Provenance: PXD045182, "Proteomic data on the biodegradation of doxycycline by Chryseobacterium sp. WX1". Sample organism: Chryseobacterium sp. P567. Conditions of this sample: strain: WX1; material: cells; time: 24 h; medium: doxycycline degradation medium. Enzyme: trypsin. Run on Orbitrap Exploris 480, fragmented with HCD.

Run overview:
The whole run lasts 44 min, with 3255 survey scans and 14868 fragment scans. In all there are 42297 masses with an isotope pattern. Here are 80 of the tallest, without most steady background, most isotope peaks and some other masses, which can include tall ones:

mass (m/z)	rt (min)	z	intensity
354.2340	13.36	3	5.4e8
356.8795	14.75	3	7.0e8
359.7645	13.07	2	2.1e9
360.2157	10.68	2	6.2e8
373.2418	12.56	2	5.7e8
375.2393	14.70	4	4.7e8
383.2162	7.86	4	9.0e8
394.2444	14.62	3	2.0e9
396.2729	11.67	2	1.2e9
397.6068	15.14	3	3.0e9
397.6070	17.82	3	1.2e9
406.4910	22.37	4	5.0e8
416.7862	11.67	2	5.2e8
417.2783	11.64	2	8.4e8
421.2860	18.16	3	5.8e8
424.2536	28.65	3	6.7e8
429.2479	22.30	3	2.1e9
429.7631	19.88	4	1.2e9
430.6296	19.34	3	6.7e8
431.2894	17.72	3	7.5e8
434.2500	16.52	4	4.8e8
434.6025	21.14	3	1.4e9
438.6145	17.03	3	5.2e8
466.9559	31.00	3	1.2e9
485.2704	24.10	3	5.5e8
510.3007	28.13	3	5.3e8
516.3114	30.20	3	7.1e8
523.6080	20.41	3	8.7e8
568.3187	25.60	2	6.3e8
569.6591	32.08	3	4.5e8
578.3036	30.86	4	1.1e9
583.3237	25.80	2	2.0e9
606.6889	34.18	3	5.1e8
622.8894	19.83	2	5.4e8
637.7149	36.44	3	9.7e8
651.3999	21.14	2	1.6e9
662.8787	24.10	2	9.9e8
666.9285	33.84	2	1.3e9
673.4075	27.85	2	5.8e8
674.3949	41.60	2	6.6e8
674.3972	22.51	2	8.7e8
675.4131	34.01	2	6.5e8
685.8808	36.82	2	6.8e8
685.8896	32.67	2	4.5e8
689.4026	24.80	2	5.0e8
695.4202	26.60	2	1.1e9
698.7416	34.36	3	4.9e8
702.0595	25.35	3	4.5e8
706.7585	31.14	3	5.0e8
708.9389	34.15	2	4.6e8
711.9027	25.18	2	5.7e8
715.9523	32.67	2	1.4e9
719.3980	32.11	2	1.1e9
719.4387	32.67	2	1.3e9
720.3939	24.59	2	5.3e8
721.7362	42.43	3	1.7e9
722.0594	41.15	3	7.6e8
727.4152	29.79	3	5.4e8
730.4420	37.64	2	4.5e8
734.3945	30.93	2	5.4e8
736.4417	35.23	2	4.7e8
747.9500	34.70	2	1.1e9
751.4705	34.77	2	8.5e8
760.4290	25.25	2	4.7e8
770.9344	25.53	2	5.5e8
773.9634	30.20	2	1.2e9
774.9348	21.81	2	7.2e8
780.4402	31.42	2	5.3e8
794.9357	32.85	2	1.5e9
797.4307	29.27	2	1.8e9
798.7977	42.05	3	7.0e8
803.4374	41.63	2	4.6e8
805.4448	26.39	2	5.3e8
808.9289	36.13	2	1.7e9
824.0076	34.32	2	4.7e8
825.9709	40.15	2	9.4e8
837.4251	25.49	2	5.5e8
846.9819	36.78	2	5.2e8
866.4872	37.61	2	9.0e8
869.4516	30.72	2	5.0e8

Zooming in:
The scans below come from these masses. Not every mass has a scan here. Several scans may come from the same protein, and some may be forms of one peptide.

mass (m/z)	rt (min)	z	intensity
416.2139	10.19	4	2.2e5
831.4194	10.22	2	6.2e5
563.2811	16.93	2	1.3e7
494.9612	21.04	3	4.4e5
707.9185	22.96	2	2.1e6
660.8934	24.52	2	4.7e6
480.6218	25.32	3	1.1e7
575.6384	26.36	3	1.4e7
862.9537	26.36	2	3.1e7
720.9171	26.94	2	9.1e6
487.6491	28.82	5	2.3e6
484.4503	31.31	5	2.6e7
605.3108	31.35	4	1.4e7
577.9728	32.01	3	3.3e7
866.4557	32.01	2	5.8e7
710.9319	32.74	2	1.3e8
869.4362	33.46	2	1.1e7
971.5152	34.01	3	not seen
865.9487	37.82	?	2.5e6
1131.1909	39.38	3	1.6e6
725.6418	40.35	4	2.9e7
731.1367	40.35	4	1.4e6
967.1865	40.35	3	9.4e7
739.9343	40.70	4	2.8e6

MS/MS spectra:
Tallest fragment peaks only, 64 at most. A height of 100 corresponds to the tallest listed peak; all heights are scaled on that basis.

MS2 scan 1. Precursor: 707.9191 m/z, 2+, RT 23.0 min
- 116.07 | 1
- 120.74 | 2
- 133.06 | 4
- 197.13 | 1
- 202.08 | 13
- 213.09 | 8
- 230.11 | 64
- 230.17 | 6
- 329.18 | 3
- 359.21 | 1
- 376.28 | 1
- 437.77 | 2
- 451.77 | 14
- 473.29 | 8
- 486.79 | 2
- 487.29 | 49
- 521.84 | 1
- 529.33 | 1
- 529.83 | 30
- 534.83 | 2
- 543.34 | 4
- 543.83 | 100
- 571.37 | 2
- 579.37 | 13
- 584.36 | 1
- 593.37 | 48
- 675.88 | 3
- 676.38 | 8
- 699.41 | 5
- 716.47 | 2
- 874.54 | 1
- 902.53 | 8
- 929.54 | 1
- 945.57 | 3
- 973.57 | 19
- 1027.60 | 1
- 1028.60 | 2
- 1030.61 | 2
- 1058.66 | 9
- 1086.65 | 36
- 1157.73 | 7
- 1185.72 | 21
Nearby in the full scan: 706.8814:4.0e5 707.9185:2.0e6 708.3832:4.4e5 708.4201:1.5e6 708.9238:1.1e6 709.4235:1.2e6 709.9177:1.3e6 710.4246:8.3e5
Putative peptide: [+229.1629]-EK[+229.1629]GEALVPN
Probability correct: 99%
Fragment assignments: {"543.83": "b6++", "230.11": "y2", "487.29": "b5++", "593.37": "b7++", "1086.65": "b6", "1185.72": "b7", "973.57": "b5", "451.77": "b4++", "1058.66": "a6", "213.09": "y2-NH3", "902.53": "b4", "1157.73": "a7", "230.17": "cleaved tag", "699.41": "precursor-NH3++", "133.06": "y1", "329.18": "y3", "945.57": "a5", "716.47": "b2", "534.83": "b6-H2O++", "359.21": "b1", "197.13": "internal VP", "584.36": "b7-H2O++", "874.54": "a4"}

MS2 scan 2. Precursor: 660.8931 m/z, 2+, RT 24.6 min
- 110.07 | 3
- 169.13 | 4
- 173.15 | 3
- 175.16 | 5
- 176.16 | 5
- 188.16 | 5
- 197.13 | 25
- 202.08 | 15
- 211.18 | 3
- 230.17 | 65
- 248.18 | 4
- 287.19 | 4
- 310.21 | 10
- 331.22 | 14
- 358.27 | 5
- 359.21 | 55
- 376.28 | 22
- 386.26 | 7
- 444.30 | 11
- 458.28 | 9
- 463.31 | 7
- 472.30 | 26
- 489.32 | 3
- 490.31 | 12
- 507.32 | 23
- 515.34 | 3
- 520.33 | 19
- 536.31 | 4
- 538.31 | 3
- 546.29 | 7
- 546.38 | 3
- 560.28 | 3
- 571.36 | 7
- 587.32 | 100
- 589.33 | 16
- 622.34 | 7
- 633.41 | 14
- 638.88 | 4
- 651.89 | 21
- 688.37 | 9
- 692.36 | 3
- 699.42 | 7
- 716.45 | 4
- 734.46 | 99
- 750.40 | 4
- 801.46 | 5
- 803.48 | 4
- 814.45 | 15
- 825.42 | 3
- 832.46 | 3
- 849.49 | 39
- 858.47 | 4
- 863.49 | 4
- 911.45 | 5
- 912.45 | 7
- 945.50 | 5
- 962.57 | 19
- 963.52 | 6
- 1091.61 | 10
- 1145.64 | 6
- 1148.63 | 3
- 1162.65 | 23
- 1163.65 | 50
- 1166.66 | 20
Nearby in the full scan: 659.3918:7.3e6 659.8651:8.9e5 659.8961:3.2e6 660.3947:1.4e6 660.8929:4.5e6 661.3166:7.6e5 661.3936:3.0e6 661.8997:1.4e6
Putative peptide: [+229.1629]-EIN[+0.9840]TLGSK[+229.1629]
Probability correct: 99%
Fragment assignments: {"587.32": "b3", "734.46": "y5", "230.17": "cleaved tag", "359.21": "b1", "849.49": "y6", "472.30": "b2", "376.28": "y1", "651.89": "precursor-H2O++", "962.57": "y7", "520.33": "y3", "331.22": "a1", "633.41": "y4", "444.30": "a2", "688.37": "b4", "463.31": "y2", "801.46": "b5", "945.50": "b7", "358.27": "y1-H2O", "858.47": "b6", "716.45": "y5-H2O", "832.46": "y6-NH3"}

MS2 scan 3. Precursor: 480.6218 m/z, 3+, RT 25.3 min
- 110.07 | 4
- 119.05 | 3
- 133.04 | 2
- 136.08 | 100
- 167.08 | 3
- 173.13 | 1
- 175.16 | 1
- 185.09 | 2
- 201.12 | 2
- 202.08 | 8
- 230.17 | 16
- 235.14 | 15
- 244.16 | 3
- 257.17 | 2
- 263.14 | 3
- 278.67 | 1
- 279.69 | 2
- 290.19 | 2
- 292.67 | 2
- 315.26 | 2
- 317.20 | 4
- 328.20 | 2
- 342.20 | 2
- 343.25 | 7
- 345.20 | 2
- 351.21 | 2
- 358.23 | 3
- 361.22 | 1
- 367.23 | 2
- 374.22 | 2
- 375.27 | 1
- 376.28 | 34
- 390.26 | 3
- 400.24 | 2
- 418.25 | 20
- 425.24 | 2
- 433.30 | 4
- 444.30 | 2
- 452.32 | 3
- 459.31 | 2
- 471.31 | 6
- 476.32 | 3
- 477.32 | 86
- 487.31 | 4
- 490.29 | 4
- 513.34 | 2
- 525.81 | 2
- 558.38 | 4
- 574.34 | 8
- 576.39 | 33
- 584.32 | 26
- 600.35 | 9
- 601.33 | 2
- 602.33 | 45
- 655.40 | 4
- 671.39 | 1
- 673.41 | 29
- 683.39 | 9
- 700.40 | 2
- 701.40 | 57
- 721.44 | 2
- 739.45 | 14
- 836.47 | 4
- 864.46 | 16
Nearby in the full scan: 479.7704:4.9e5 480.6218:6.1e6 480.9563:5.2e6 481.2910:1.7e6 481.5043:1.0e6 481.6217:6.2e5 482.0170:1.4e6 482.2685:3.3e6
Putative peptide: [+229.1629]-STPSVYVTK[+229.1629]
Probability correct: 99%
Fragment assignments: {"136.08": "imm Y", "477.32": "y2", "701.40": "b5", "602.33": "b4", "376.28": "y1", "576.39": "y3", "673.41": "a5", "584.32": "b4-H2O", "418.25": "b2", "230.17": "cleaved tag", "864.46": "b6", "235.14": "internal VY-CO", "739.45": "y4", "683.39": "b5-H2O", "574.34": "a4", "836.47": "a6", "317.20": "b1", "487.31": "a3", "558.38": "y3-H2O", "167.08": "internal PS-H2O", "390.26": "a2", "263.14": "internal VY", "459.31": "y2-H2O", "721.44": "y4-H2O", "400.24": "b2-H2O", "201.12": "internal VT", "185.09": "internal PS", "279.69": "y3-H2O++", "173.13": "internal VT-CO", "361.22": "y4-H2O++"}

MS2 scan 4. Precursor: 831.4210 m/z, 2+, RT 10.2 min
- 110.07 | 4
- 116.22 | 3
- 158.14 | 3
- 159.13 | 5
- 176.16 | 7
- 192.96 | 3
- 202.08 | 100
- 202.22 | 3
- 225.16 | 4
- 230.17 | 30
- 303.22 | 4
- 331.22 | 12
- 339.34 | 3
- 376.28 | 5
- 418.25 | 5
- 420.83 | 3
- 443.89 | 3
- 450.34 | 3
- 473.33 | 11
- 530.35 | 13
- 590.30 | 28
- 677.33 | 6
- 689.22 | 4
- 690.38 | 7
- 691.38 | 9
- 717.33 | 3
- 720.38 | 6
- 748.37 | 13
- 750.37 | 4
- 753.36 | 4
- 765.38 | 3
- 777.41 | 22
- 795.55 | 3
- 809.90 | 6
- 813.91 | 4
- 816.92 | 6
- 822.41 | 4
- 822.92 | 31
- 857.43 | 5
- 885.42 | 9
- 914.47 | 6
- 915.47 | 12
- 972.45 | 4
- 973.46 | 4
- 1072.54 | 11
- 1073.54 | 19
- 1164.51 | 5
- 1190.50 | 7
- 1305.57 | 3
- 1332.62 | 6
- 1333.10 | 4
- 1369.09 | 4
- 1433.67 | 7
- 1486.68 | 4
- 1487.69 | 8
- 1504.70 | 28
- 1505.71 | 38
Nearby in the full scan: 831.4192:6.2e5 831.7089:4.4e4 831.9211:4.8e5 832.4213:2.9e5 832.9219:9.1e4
Putative peptide: [+229.1629]-TSGDSAHSC[+57.0215]GPK[+229.1629]
Probability correct: 99%
Fragment assignments: {"230.17": "cleaved tag", "590.30": "b4", "777.41": "y5", "748.37": "b6", "530.35": "y3", "331.22": "b1", "473.33": "y2", "1072.54": "y8", "885.42": "b7", "690.38": "y4", "914.47": "y6", "677.33": "b5", "720.38": "a6", "418.25": "b2", "857.43": "a7", "376.28": "y1", "303.22": "a1", "822.41": "precursor-H2O++", "110.07": "imm H"}

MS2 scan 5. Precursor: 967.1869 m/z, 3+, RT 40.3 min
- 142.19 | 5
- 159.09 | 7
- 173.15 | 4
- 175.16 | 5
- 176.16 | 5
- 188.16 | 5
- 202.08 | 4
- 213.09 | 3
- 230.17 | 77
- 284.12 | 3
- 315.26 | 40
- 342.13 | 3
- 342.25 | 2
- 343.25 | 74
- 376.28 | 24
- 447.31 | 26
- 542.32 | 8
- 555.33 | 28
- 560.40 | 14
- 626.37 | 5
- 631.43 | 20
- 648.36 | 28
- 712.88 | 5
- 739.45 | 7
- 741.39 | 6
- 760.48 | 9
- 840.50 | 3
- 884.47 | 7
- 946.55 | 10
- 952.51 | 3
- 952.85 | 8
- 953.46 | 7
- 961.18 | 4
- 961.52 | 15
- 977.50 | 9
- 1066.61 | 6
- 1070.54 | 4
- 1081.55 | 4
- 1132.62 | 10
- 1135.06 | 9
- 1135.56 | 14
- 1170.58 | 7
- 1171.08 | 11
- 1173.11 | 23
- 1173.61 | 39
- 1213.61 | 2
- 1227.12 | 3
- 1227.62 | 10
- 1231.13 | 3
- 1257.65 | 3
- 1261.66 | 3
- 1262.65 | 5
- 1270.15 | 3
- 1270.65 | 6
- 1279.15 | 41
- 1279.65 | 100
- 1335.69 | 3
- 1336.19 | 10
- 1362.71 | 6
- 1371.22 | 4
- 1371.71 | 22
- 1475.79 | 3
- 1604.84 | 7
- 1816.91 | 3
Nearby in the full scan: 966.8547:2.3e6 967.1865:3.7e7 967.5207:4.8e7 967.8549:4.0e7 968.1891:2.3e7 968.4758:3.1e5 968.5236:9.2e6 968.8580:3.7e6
Putative peptide: [+229.1629]-LPDAITSRPDELTEGEWEALAK[+229.1629]
Probability correct: 99%
Fragment assignments: {"1279.65": "y21++ M+1", "230.17": "cleaved tag", "343.25": "b1", "1279.15": "y21++", "315.26": "a1", "1173.61": "y19++ M+1", "648.36": "b10++", "555.33": "b3", "447.31": "y2", "376.28": "y1", "1173.11": "y19++", "631.43": "y4", "961.52": "precursor-NH3+++", "560.40": "y3", "1135.56": "b18++ M+1", "1171.08": "b19++ M+1", "1132.62": "y8", "946.55": "y6", "977.50": "b16++", "1135.06": "b18++", "760.48": "y5", "542.32": "b8++", "739.45": "b5", "884.47": "b14++", "1170.58": "b19++", "159.09": "imm W", "1604.84": "y12", "1362.71": "y10", "1270.65": "y21-NH3++", "1066.61": "b8-NH3", "712.88": "b11++", "626.37": "b4", "1262.65": "b21++", "961.18": "precursor-H2O+++", "1070.54": "b17++", "1227.12": "b20++", "1816.91": "y14", "840.50": "b6", "284.12": "internal PDA", "213.09": "internal PD", "342.13": "internal PDE", "1261.66": "y9", "1475.79": "y11", "1270.15": "y21-H2O++"}

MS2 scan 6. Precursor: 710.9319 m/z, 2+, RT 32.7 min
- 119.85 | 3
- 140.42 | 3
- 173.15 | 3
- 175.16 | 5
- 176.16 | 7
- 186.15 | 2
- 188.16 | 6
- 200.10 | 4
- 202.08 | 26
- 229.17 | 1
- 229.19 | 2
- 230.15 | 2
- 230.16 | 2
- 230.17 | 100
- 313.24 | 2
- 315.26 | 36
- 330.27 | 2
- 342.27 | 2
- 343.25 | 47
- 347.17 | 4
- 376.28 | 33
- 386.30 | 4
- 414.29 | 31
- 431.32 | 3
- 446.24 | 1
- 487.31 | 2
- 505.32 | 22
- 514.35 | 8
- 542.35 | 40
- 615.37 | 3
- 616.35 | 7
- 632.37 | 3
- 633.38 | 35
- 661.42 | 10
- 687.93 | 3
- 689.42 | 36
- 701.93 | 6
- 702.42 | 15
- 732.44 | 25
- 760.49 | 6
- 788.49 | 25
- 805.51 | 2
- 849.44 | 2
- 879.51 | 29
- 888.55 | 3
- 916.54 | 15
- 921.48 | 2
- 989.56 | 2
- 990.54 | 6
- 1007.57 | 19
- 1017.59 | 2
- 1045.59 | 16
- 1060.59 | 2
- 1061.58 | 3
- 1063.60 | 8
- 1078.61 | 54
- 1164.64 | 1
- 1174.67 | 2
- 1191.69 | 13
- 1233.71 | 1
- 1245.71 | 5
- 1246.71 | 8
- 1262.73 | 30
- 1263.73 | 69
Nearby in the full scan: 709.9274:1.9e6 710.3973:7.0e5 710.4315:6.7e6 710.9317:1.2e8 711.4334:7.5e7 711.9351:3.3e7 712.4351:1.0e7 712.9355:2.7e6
Putative peptide: [+229.1629]-IAQFVQEK[+229.1629]
Probability correct: 99%
Fragment assignments: {"230.17": "cleaved tag", "1078.61": "y7", "343.25": "b1", "542.35": "b3", "315.26": "a1", "689.42": "b4", "633.38": "y3", "376.28": "y1", "414.29": "b2", "879.51": "y5", "732.44": "y4", "788.49": "b5", "505.32": "y2", "1007.57": "y6", "1045.59": "b7", "916.54": "b6", "702.42": "precursor-NH3++", "661.42": "a4", "514.35": "a3", "616.35": "y3-NH3", "701.93": "precursor-H2O++", "990.54": "y6-NH3", "760.49": "a5", "386.30": "a2", "347.17": "internal AQF", "200.10": "internal AQ", "615.37": "y3-H2O", "888.55": "a6", "1061.58": "y7-NH3", "1017.59": "a7", "989.56": "y6-H2O", "487.31": "y2-H2O", "1060.59": "y7-H2O", "446.24": "internal AQFV"}

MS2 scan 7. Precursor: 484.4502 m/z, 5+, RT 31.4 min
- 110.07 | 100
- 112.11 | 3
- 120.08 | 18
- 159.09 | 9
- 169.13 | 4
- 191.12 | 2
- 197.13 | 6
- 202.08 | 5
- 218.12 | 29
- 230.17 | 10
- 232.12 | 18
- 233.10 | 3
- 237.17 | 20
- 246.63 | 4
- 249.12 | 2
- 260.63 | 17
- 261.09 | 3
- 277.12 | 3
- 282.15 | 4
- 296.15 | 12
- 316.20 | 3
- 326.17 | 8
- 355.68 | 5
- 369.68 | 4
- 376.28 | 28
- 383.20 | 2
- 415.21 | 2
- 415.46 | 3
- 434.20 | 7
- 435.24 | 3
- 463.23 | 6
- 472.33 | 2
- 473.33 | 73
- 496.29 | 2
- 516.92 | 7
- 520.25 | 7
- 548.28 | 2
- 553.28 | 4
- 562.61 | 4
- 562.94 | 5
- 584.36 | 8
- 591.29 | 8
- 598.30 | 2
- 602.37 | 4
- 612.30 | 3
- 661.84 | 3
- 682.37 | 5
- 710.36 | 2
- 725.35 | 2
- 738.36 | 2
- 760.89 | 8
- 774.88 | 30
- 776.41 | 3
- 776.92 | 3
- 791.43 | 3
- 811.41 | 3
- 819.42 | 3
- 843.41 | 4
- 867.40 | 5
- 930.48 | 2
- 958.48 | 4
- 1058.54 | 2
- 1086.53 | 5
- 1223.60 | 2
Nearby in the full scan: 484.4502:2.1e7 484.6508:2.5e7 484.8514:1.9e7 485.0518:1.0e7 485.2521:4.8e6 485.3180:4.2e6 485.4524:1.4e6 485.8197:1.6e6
Putative peptide: IGEYGAFEWIRPEHMEPK[+229.1629]
Probability correct: 99%
Fragment assignments: {"110.07": "imm H", "473.33": "y2", "774.88": "b13++", "376.28": "y1", "237.17": "y2++", "120.08": "imm F", "230.17": "cleaved tag", "159.09": "imm W", "591.29": "b6", "584.36": "y3-H2O", "520.25": "b5", "463.23": "b4", "867.40": "b8", "562.94": "b14+++ M+1", "282.15": "b3-H2O", "602.37": "y3", "843.41": "b14++", "562.61": "b14+++", "661.84": "b11++", "776.41": "y10++", "233.10": "internal ME-CO", "277.12": "internal FE", "261.09": "internal ME", "383.20": "internal RPE", "496.29": "internal IRPE", "710.36": "b12++", "738.36": "b7", "249.12": "internal FE-CO"}

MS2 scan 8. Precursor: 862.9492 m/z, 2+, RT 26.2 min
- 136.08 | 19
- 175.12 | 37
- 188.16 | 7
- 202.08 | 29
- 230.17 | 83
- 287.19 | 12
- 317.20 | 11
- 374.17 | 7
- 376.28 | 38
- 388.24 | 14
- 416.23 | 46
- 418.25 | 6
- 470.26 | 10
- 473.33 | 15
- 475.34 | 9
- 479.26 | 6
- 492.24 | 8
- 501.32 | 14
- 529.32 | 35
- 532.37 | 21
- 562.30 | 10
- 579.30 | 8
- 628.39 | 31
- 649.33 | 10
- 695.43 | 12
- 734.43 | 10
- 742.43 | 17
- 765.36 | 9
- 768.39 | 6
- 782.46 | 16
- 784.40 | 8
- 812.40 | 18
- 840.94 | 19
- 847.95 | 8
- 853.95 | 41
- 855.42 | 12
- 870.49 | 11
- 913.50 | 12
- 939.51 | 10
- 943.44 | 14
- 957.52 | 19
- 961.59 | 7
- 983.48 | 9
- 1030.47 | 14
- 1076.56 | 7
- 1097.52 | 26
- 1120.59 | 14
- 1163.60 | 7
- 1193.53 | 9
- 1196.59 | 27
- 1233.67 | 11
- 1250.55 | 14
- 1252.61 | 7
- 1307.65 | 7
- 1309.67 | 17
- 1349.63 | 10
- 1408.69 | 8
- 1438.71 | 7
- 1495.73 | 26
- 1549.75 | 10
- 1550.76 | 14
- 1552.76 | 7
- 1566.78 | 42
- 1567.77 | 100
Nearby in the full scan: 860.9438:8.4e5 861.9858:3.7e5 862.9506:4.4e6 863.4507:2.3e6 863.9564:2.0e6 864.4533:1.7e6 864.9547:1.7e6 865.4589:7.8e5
Putative peptide: [+229.1629]-GEIVNQSYLTSER
Probability correct: 90%
Fragment assignments: {"230.17": "cleaved tag", "416.23": "b2", "853.95": "precursor-H2O++", "175.12": "y1", "529.32": "b3", "628.39": "b4", "1196.59": "y10", "1097.52": "y9", "136.08": "imm Y", "957.52": "b7", "1309.67": "y11", "742.43": "b5", "1120.59": "b8", "388.24": "a2", "501.32": "a3", "855.42": "y7", "287.19": "b1", "870.49": "b6", "1233.67": "b9", "939.51": "b7-H2O", "983.48": "y8", "492.24": "y4", "374.17": "y3-NH3", "1438.71": "y12", "768.39": "y6"}

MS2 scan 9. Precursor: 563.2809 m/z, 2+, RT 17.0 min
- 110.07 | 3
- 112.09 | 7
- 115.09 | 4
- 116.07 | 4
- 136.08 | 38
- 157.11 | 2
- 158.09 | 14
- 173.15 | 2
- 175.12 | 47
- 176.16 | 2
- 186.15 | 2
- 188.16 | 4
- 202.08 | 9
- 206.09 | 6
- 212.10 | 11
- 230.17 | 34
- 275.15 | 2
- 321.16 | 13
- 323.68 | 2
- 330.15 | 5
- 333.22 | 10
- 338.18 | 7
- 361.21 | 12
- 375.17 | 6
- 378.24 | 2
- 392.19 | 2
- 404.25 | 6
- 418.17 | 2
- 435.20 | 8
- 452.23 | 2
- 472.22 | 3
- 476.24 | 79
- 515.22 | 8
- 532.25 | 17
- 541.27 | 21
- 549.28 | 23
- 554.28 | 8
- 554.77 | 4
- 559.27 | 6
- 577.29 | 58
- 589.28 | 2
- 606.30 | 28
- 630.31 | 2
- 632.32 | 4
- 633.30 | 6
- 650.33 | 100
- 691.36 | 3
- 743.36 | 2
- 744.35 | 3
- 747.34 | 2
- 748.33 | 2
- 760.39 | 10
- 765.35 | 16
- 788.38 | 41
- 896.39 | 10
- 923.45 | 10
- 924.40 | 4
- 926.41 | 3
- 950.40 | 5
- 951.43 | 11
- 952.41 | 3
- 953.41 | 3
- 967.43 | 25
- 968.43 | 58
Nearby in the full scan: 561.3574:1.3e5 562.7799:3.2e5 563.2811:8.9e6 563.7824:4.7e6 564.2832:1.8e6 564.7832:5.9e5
Putative peptide: [+229.1629]-MDTPNYR
Probability correct: 99%
Fragment assignments: {"650.33": "y5", "476.24": "b2", "577.29": "b3", "175.12": "y1", "788.38": "b5", "136.08": "imm Y", "230.17": "cleaved tag", "549.28": "y4", "532.25": "y4-NH3", "765.35": "y6", "158.09": "y1-NH3", "321.16": "y2-NH3", "361.21": "b1", "212.10": "internal PN", "333.22": "a1", "760.39": "a5", "435.20": "y3-NH3", "554.28": "precursor-H2O++", "338.18": "y2", "112.09": "imm R-NH3", "633.30": "y5-NH3", "375.17": "internal PNY", "559.27": "b3-H2O", "632.32": "y5-H2O", "554.77": "precursor-NH3++", "748.33": "y6-NH3", "747.34": "y6-H2O", "452.23": "y3", "157.11": "y1-H2O"}

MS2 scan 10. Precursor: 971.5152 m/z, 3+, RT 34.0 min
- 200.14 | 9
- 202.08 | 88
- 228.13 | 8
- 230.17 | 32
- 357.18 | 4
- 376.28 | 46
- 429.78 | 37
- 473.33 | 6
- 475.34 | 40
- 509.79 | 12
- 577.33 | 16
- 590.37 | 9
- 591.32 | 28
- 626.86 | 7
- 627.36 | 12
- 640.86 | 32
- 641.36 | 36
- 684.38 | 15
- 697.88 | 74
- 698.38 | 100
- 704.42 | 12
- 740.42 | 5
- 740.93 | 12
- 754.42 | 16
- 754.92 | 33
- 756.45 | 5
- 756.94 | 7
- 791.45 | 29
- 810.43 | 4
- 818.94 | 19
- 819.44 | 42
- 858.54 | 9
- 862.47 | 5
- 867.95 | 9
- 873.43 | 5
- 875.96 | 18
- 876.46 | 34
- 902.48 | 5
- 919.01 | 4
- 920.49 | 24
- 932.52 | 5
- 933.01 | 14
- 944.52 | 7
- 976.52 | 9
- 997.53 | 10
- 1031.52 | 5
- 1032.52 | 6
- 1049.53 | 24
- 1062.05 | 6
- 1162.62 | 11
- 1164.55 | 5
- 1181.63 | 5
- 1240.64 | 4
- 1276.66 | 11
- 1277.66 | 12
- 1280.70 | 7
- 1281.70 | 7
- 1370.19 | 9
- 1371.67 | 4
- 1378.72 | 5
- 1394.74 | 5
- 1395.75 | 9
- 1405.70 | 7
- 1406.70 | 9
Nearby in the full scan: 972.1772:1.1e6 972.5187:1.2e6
Putative peptide: [+229.1629]-GK[+229.1629]VDC[+57.0215]YVNIENLEESNDVK[+229.1629]
Probability correct: 60%
Lower-ranked matches: [+229.1629]-GK[+229.1629]VDC[+57.0215]YVNLENLEESNDVK[+229.1629] (40%)
Leucine and isoleucine cannot be told apart here.
Fragment assignments for the first candidate: {"698.38": "b8++ M+1", "697.88": "b8++", "376.28": "y1", "475.34": "y2", "429.78": "b4++", "641.36": "b7++ M+1", "876.46": "b11++ M+1", "640.86": "b7++", "230.17": "cleaved tag", "791.45": "y5", "591.32": "b6++", "920.49": "y6", "1049.53": "y7", "818.94": "b10++", "875.96": "b11++", "754.42": "b9++", "509.79": "b5++", "1277.66": "y9 M+1", "704.42": "y4", "1276.66": "y9", "1162.62": "y8", "590.37": "y3", "200.14": "internal NI-CO", "858.54": "b4", "1406.70": "y10 M+1", "1395.75": "b8 M+1", "228.13": "internal NI", "1281.70": "b7 M+1", "1280.70": "b7", "1405.70": "y10", "1032.52": "y7-NH3", "1181.63": "b6", "1394.74": "b8", "1031.52": "y7-H2O", "902.48": "y6-H2O", "932.52": "b12++", "810.43": "b10-NH3++", "357.18": "internal NIE"}

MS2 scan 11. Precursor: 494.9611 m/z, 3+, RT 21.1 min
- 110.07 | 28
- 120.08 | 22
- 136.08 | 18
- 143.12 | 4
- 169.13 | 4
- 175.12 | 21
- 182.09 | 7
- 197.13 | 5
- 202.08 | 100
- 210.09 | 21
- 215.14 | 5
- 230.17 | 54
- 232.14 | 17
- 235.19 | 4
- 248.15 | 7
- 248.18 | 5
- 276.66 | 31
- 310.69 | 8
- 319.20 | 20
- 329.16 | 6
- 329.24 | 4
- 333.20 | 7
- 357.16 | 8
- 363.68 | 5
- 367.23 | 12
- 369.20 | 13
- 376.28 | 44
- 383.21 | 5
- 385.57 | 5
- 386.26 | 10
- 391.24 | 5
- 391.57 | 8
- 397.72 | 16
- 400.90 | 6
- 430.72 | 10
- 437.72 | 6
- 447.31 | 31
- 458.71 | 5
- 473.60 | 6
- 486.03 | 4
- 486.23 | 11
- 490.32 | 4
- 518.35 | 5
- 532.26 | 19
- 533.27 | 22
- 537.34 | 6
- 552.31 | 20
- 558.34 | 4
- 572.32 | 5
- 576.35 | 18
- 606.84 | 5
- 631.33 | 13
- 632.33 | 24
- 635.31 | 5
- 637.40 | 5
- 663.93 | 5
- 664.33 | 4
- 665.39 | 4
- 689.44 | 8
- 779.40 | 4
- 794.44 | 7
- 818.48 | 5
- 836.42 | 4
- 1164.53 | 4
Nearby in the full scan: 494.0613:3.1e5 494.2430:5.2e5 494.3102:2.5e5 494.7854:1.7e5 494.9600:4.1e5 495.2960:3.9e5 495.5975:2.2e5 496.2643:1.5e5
Putative peptide: [+229.1629]-HQGIELEAK[+229.1629]
Probability correct: 99%
Fragment assignments: {"230.17": "cleaved tag", "376.28": "y1", "447.31": "y2", "276.66": "b3++", "110.07": "imm H", "552.31": "b3", "576.35": "y3", "397.72": "b5++", "367.23": "b1", "689.44": "y4", "794.44": "b5", "248.15": "b2++", "333.20": "b4++", "637.40": "a4", "818.48": "y5", "665.39": "b4", "558.34": "y3-H2O"}

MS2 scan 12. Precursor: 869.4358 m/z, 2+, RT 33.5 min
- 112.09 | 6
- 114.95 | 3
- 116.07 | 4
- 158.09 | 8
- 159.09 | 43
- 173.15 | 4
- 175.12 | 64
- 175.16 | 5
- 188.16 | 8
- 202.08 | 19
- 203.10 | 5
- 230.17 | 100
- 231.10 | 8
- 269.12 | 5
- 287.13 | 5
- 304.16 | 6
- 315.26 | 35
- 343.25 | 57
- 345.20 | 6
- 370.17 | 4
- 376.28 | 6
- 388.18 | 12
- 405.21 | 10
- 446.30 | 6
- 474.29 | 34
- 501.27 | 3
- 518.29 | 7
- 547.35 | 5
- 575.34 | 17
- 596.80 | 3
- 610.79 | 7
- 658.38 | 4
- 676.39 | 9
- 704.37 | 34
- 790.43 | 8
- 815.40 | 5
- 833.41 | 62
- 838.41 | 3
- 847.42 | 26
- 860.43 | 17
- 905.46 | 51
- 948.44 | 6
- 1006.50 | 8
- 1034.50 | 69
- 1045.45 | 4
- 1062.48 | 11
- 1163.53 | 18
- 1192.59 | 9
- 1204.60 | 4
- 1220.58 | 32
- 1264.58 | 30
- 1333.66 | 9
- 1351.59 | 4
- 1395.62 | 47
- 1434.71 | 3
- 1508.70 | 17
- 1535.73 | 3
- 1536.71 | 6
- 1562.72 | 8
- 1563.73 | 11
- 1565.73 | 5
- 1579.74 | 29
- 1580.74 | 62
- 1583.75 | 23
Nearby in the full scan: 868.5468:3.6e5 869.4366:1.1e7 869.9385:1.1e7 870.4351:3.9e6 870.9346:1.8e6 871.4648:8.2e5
Putative peptide: [+229.1629]-LMTTNDEWITER
Probability correct: 99%
Fragment assignments: {"230.17": "cleaved tag", "1034.50": "b7", "175.12": "y1", "833.41": "y6", "343.25": "b1", "905.46": "b6", "1395.62": "y11", "159.09": "imm W", "315.26": "a1", "704.37": "y5", "474.29": "b2", "1220.58": "b8", "1264.58": "y10", "1163.53": "y9", "860.43": "precursor-H2O++", "575.34": "b3", "388.18": "y3-NH3", "1062.48": "y8", "405.21": "y3", "676.39": "b4", "1333.66": "b9", "1192.59": "a8", "790.43": "b5", "231.10": "internal TE", "1006.50": "a7", "158.09": "y1-NH3", "518.29": "y4", "304.16": "y2", "948.44": "y7", "446.30": "a2", "112.09": "imm R-NH3", "203.10": "internal TT", "287.13": "y2-NH3", "547.35": "a3", "815.40": "y6-H2O", "1045.45": "y8-NH3", "658.38": "b4-H2O", "501.27": "y4-NH3", "1434.71": "b10"}

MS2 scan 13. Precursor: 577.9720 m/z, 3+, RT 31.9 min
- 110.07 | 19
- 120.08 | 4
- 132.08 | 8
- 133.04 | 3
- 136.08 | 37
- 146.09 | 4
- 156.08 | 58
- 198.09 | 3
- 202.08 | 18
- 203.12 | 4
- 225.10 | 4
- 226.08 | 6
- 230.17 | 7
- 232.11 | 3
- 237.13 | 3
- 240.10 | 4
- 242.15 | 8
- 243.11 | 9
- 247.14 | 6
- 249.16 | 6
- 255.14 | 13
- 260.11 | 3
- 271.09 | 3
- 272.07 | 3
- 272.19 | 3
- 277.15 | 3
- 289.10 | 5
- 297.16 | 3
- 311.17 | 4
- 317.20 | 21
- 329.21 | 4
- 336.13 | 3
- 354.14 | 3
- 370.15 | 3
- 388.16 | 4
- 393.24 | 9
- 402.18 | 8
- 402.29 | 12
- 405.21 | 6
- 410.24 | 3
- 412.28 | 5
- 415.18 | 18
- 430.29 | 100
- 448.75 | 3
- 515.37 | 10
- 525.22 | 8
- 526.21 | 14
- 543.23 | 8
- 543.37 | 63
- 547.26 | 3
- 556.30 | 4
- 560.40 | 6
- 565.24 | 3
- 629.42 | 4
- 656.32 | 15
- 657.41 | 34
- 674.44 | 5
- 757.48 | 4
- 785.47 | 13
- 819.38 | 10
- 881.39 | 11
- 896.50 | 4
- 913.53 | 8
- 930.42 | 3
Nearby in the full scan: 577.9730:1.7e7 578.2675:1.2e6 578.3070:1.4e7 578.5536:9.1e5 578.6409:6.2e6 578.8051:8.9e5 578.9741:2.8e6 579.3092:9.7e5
Putative peptide: [+229.1629]-SLINQQYLQC[+57.0215]VH
Probability correct: 99%
Fragment assignments: {"430.29": "b2", "543.37": "b3", "156.08": "y1", "136.08": "imm Y", "657.41": "b4", "317.20": "b1", "110.07": "imm H", "415.18": "y3", "656.32": "y5", "526.21": "y4-NH3", "785.47": "b5", "255.14": "y2", "402.29": "a2", "819.38": "y6", "515.37": "a3", "243.11": "internal NQ", "525.22": "y4-H2O", "913.53": "b6", "242.15": "internal LQ", "402.18": "internal LQC[+57.0215]", "543.23": "y4", "230.17": "cleaved tag", "249.16": "internal YL-CO", "405.21": "internal QYL", "289.10": "internal QC[+57.0215]", "412.28": "b2-H2O", "757.48": "a5", "629.42": "a4", "388.16": "internal QC[+57.0215]V", "896.50": "b6-NH3", "237.13": "y2-H2O", "232.11": "internal C[+57.0215]V-CO", "277.15": "internal YL", "133.04": "imm C(cam)", "565.24": "internal YLQC[+57.0215]", "930.42": "y7-NH3", "260.11": "internal C[+57.0215]V"}

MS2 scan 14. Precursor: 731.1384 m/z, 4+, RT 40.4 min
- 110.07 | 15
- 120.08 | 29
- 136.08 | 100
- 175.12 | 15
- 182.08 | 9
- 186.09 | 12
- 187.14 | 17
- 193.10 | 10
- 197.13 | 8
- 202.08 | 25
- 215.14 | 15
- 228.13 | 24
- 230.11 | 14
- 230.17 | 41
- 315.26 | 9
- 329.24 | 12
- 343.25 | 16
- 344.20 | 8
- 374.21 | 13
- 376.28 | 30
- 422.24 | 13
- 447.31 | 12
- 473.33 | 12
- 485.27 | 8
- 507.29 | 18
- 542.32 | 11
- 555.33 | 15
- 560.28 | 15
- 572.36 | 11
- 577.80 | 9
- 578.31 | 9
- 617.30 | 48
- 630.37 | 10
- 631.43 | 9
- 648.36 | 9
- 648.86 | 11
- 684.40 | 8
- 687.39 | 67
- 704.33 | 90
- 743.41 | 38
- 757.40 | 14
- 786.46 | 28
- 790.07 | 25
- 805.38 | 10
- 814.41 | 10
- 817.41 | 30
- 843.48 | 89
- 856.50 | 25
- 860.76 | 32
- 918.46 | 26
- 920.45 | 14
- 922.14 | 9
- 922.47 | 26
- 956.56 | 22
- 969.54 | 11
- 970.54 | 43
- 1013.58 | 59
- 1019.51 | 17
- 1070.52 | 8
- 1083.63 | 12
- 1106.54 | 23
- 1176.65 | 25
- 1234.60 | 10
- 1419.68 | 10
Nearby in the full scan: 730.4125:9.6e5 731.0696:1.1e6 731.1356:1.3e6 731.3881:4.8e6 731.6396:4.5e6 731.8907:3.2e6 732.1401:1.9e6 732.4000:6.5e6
Putative peptide: [+229.1629]-LPDAITSRPDELTEGEWEALAK[+229.1629], carrying a sodium ion in place of a proton (+21.982 Da) at an undetermined site
Probability correct: 40%
Fragment assignments: {"230.17": "cleaved tag", "376.28": "y1", "343.25": "b1", "555.33": "b3", "1083.63": "b8", "447.31": "y2", "542.32": "b8++", "648.86": "b10++ M+1", "648.36": "b10++", "315.26": "a1", "578.31": "y8++ M+1", "631.43": "y4", "577.80": "y8++"}

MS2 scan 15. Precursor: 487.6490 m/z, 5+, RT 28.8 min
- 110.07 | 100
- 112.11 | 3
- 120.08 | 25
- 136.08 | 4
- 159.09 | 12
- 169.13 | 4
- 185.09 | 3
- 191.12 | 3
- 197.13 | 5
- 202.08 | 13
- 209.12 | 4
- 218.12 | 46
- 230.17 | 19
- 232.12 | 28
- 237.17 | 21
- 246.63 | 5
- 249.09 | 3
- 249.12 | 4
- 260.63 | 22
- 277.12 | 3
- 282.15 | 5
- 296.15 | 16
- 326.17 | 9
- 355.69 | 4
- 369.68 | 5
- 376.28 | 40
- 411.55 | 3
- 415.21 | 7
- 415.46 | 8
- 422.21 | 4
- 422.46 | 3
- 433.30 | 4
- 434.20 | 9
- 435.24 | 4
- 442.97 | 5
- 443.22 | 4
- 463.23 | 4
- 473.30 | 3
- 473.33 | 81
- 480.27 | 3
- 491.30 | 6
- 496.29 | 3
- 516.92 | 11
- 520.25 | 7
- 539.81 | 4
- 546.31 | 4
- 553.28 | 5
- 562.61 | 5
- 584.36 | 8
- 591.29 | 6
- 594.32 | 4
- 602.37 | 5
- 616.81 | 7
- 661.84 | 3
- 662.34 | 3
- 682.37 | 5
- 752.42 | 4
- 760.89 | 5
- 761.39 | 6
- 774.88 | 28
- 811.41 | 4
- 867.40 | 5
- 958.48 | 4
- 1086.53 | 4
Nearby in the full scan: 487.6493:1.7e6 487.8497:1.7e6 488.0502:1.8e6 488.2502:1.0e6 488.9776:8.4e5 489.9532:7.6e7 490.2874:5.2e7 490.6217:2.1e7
Putative peptide: IGEYGAFEWIRPEHM[+15.9949]EPK[+229.1629]
Probability correct: 50%
Fragment assignments: {"110.07": "imm H", "473.33": "y2", "376.28": "y1", "774.88": "b13++", "120.08": "imm F", "237.17": "y2++", "230.17": "cleaved tag", "159.09": "imm W", "584.36": "y3-H2O", "520.25": "b5", "591.29": "b6", "867.40": "b8", "562.61": "b14+++", "282.15": "b3-H2O", "602.37": "y3", "682.37": "y9-H2O++", "463.23": "b4", "136.08": "imm Y", "249.12": "internal FE-CO", "277.12": "internal FE", "662.34": "b11++ M+1", "661.84": "b11++"}

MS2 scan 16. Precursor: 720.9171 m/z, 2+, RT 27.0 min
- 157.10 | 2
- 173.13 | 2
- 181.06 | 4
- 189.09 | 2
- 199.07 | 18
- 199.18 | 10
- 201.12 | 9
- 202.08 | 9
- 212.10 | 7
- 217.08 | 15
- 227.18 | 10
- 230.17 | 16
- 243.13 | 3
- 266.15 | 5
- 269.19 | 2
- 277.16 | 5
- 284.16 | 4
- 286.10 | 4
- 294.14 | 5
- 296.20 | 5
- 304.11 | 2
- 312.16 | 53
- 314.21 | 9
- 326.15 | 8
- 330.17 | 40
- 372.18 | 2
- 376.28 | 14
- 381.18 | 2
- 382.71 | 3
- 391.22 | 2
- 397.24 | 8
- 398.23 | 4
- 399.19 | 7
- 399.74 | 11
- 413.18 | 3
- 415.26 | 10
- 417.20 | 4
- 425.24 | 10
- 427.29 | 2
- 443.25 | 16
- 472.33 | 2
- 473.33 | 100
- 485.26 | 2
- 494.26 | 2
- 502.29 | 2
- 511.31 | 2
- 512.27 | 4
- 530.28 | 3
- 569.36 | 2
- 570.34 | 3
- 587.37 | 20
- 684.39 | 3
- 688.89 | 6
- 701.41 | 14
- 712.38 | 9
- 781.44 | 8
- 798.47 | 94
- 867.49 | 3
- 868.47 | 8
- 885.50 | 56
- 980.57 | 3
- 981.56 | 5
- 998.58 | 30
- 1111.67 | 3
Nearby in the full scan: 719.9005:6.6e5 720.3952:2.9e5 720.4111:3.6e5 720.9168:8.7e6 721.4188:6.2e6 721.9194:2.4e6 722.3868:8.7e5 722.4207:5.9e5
Putative peptide: ESLILSPNNPK[+229.1629]
Probability correct: 99%
Fragment assignments: {"473.33": "y2", "798.47": "y5", "885.50": "y6", "312.16": "b3-H2O", "330.17": "b3", "998.58": "y7", "587.37": "y3", "199.07": "b2-H2O", "230.17": "cleaved tag", "443.25": "b4", "217.08": "b2", "701.41": "y4", "376.28": "y1", "399.74": "y5++", "227.18": "internal LI", "425.24": "b4-H2O", "415.26": "a4", "199.18": "internal LI-CO", "201.12": "internal SL", "314.21": "internal SLI", "868.47": "y6-NH3", "781.44": "y5-NH3", "326.15": "internal PNN", "212.10": "internal PN", "981.56": "y7-NH3", "296.20": "internal SLI-H2O", "570.34": "y3-NH3", "867.49": "y6-H2O", "684.39": "y4-NH3", "1111.67": "y8", "413.18": "internal SPNN", "980.57": "y7-H2O", "189.09": "a2", "173.13": "internal SL-CO", "391.22": "y5-NH3++", "427.29": "internal SLIL", "569.36": "y3-H2O"}

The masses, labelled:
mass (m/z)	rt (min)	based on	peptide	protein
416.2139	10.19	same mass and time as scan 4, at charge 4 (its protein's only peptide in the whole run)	[+229.1629]-TSGDSAHSC[+57.0215]GPK[+229.1629]	PSP1 C-terminal domain-containing protein (A0AAD0YXK6) (rests on one peptide)
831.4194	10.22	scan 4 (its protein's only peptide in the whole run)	[+229.1629]-TSGDSAHSC[+57.0215]GPK[+229.1629]	PSP1 C-terminal domain-containing protein (A0AAD0YXK6) (rests on one peptide)
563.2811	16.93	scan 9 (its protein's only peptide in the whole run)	[+229.1629]-MDTPNYR	IraD/Gp25-like domain-containing protein (A0A1Z3W0Q5) (rests on one peptide)
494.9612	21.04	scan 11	[+229.1629]-HQGIELEAK[+229.1629]	TonB-dependent receptor (A0A411DTJ3)
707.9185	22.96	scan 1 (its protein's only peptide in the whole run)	[+229.1629]-EK[+229.1629]GEALVPN	CocE/NonD family hydrolase (A0AAD1DVP3) (rests on one peptide)
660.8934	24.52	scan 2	[+229.1629]-EIN[+0.9840]TLGSK[+229.1629]	YicC family protein (A0A411DK90)
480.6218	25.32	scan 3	[+229.1629]-STPSVYVTK[+229.1629]	TonB-dependent receptor (A0A411DTJ3)
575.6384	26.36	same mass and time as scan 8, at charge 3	[+229.1629]-GEIVNQSYLTSER	lepA
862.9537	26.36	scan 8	[+229.1629]-GEIVNQSYLTSER	lepA
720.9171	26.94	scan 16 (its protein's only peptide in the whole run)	ESLILSPNNPK[+229.1629]	DUF4595 domain-containing protein (A0A411DR71) (rests on one peptide)
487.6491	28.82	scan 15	IGEYGAFEWIRPEHM[+15.9949]EPK[+229.1629] (only a guess)	DinB family protein (A0A411DPV2), if the peptide is right
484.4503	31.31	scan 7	IGEYGAFEWIRPEHMEPK[+229.1629]	DinB family protein (A0A411DPV2)
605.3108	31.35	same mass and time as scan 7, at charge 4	IGEYGAFEWIRPEHMEPK[+229.1629]	DinB family protein (A0A411DPV2)
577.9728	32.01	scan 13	[+229.1629]-SLINQQYLQC[+57.0215]VH	DinB family protein (A0A411DPV2)
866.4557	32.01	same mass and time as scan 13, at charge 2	[+229.1629]-SLINQQYLQC[+57.0215]VH	DinB family protein (A0A411DPV2)
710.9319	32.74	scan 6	[+229.1629]-IAQFVQEK[+229.1629]	fabH
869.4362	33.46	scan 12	[+229.1629]-LMTTNDEWITER	fabH
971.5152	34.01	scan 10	[+229.1629]-GK[+229.1629]VDC[+57.0215]YVNIENLEESNDVK[+229.1629] (I or L uncertain)	YicC family protein (A0A411DK90)
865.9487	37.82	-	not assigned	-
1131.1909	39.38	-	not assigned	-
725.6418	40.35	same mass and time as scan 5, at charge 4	[+229.1629]-LPDAITSRPDELTEGEWEALAK[+229.1629]	YicC family protein (A0A411DK90)
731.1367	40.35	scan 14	[+229.1629]-LPDAITSRPDELTEGEWEALAK[+229.1629] and a sodium ion in place of a proton (+21.982 Da), position not fixed by the fragments (only a guess)	YicC family protein (A0A411DK90), if the peptide is right
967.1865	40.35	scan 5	[+229.1629]-LPDAITSRPDELTEGEWEALAK[+229.1629]	YicC family protein (A0A411DK90)
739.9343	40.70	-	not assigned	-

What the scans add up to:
- Scans 2, 5 and 10: 3 peptides of YicC family protein (EU348_06065, A0A411DK90, Chryseobacterium indologenes). These scans cover residues 60-78, 110-131 and 250-257 of its 285 residues. Scan 14 may belong here too.
- Scans 3 and 11: 2 peptides of TonB-dependent receptor (EU348_22185, A0A411DTJ3, Chryseobacterium indologenes). These scans cover residues 82-90 and 664-672 of its 869 residues.
- Scans 6 and 12: 2 peptides of Beta-ketoacyl-[acyl-carrier-protein] synthase III (fabH, A0A411DIT0, Chryseobacterium indologenes). These scans cover residues 26-37 and 273-280 of its 340 residues.
- Scans 7 and 13: 2 peptides of DinB family protein (EU348_14585, A0A411DPV2, Chryseobacterium indologenes). These scans cover residues 94-111 and 121-132 of its 187 residues. Scan 15 may belong here too.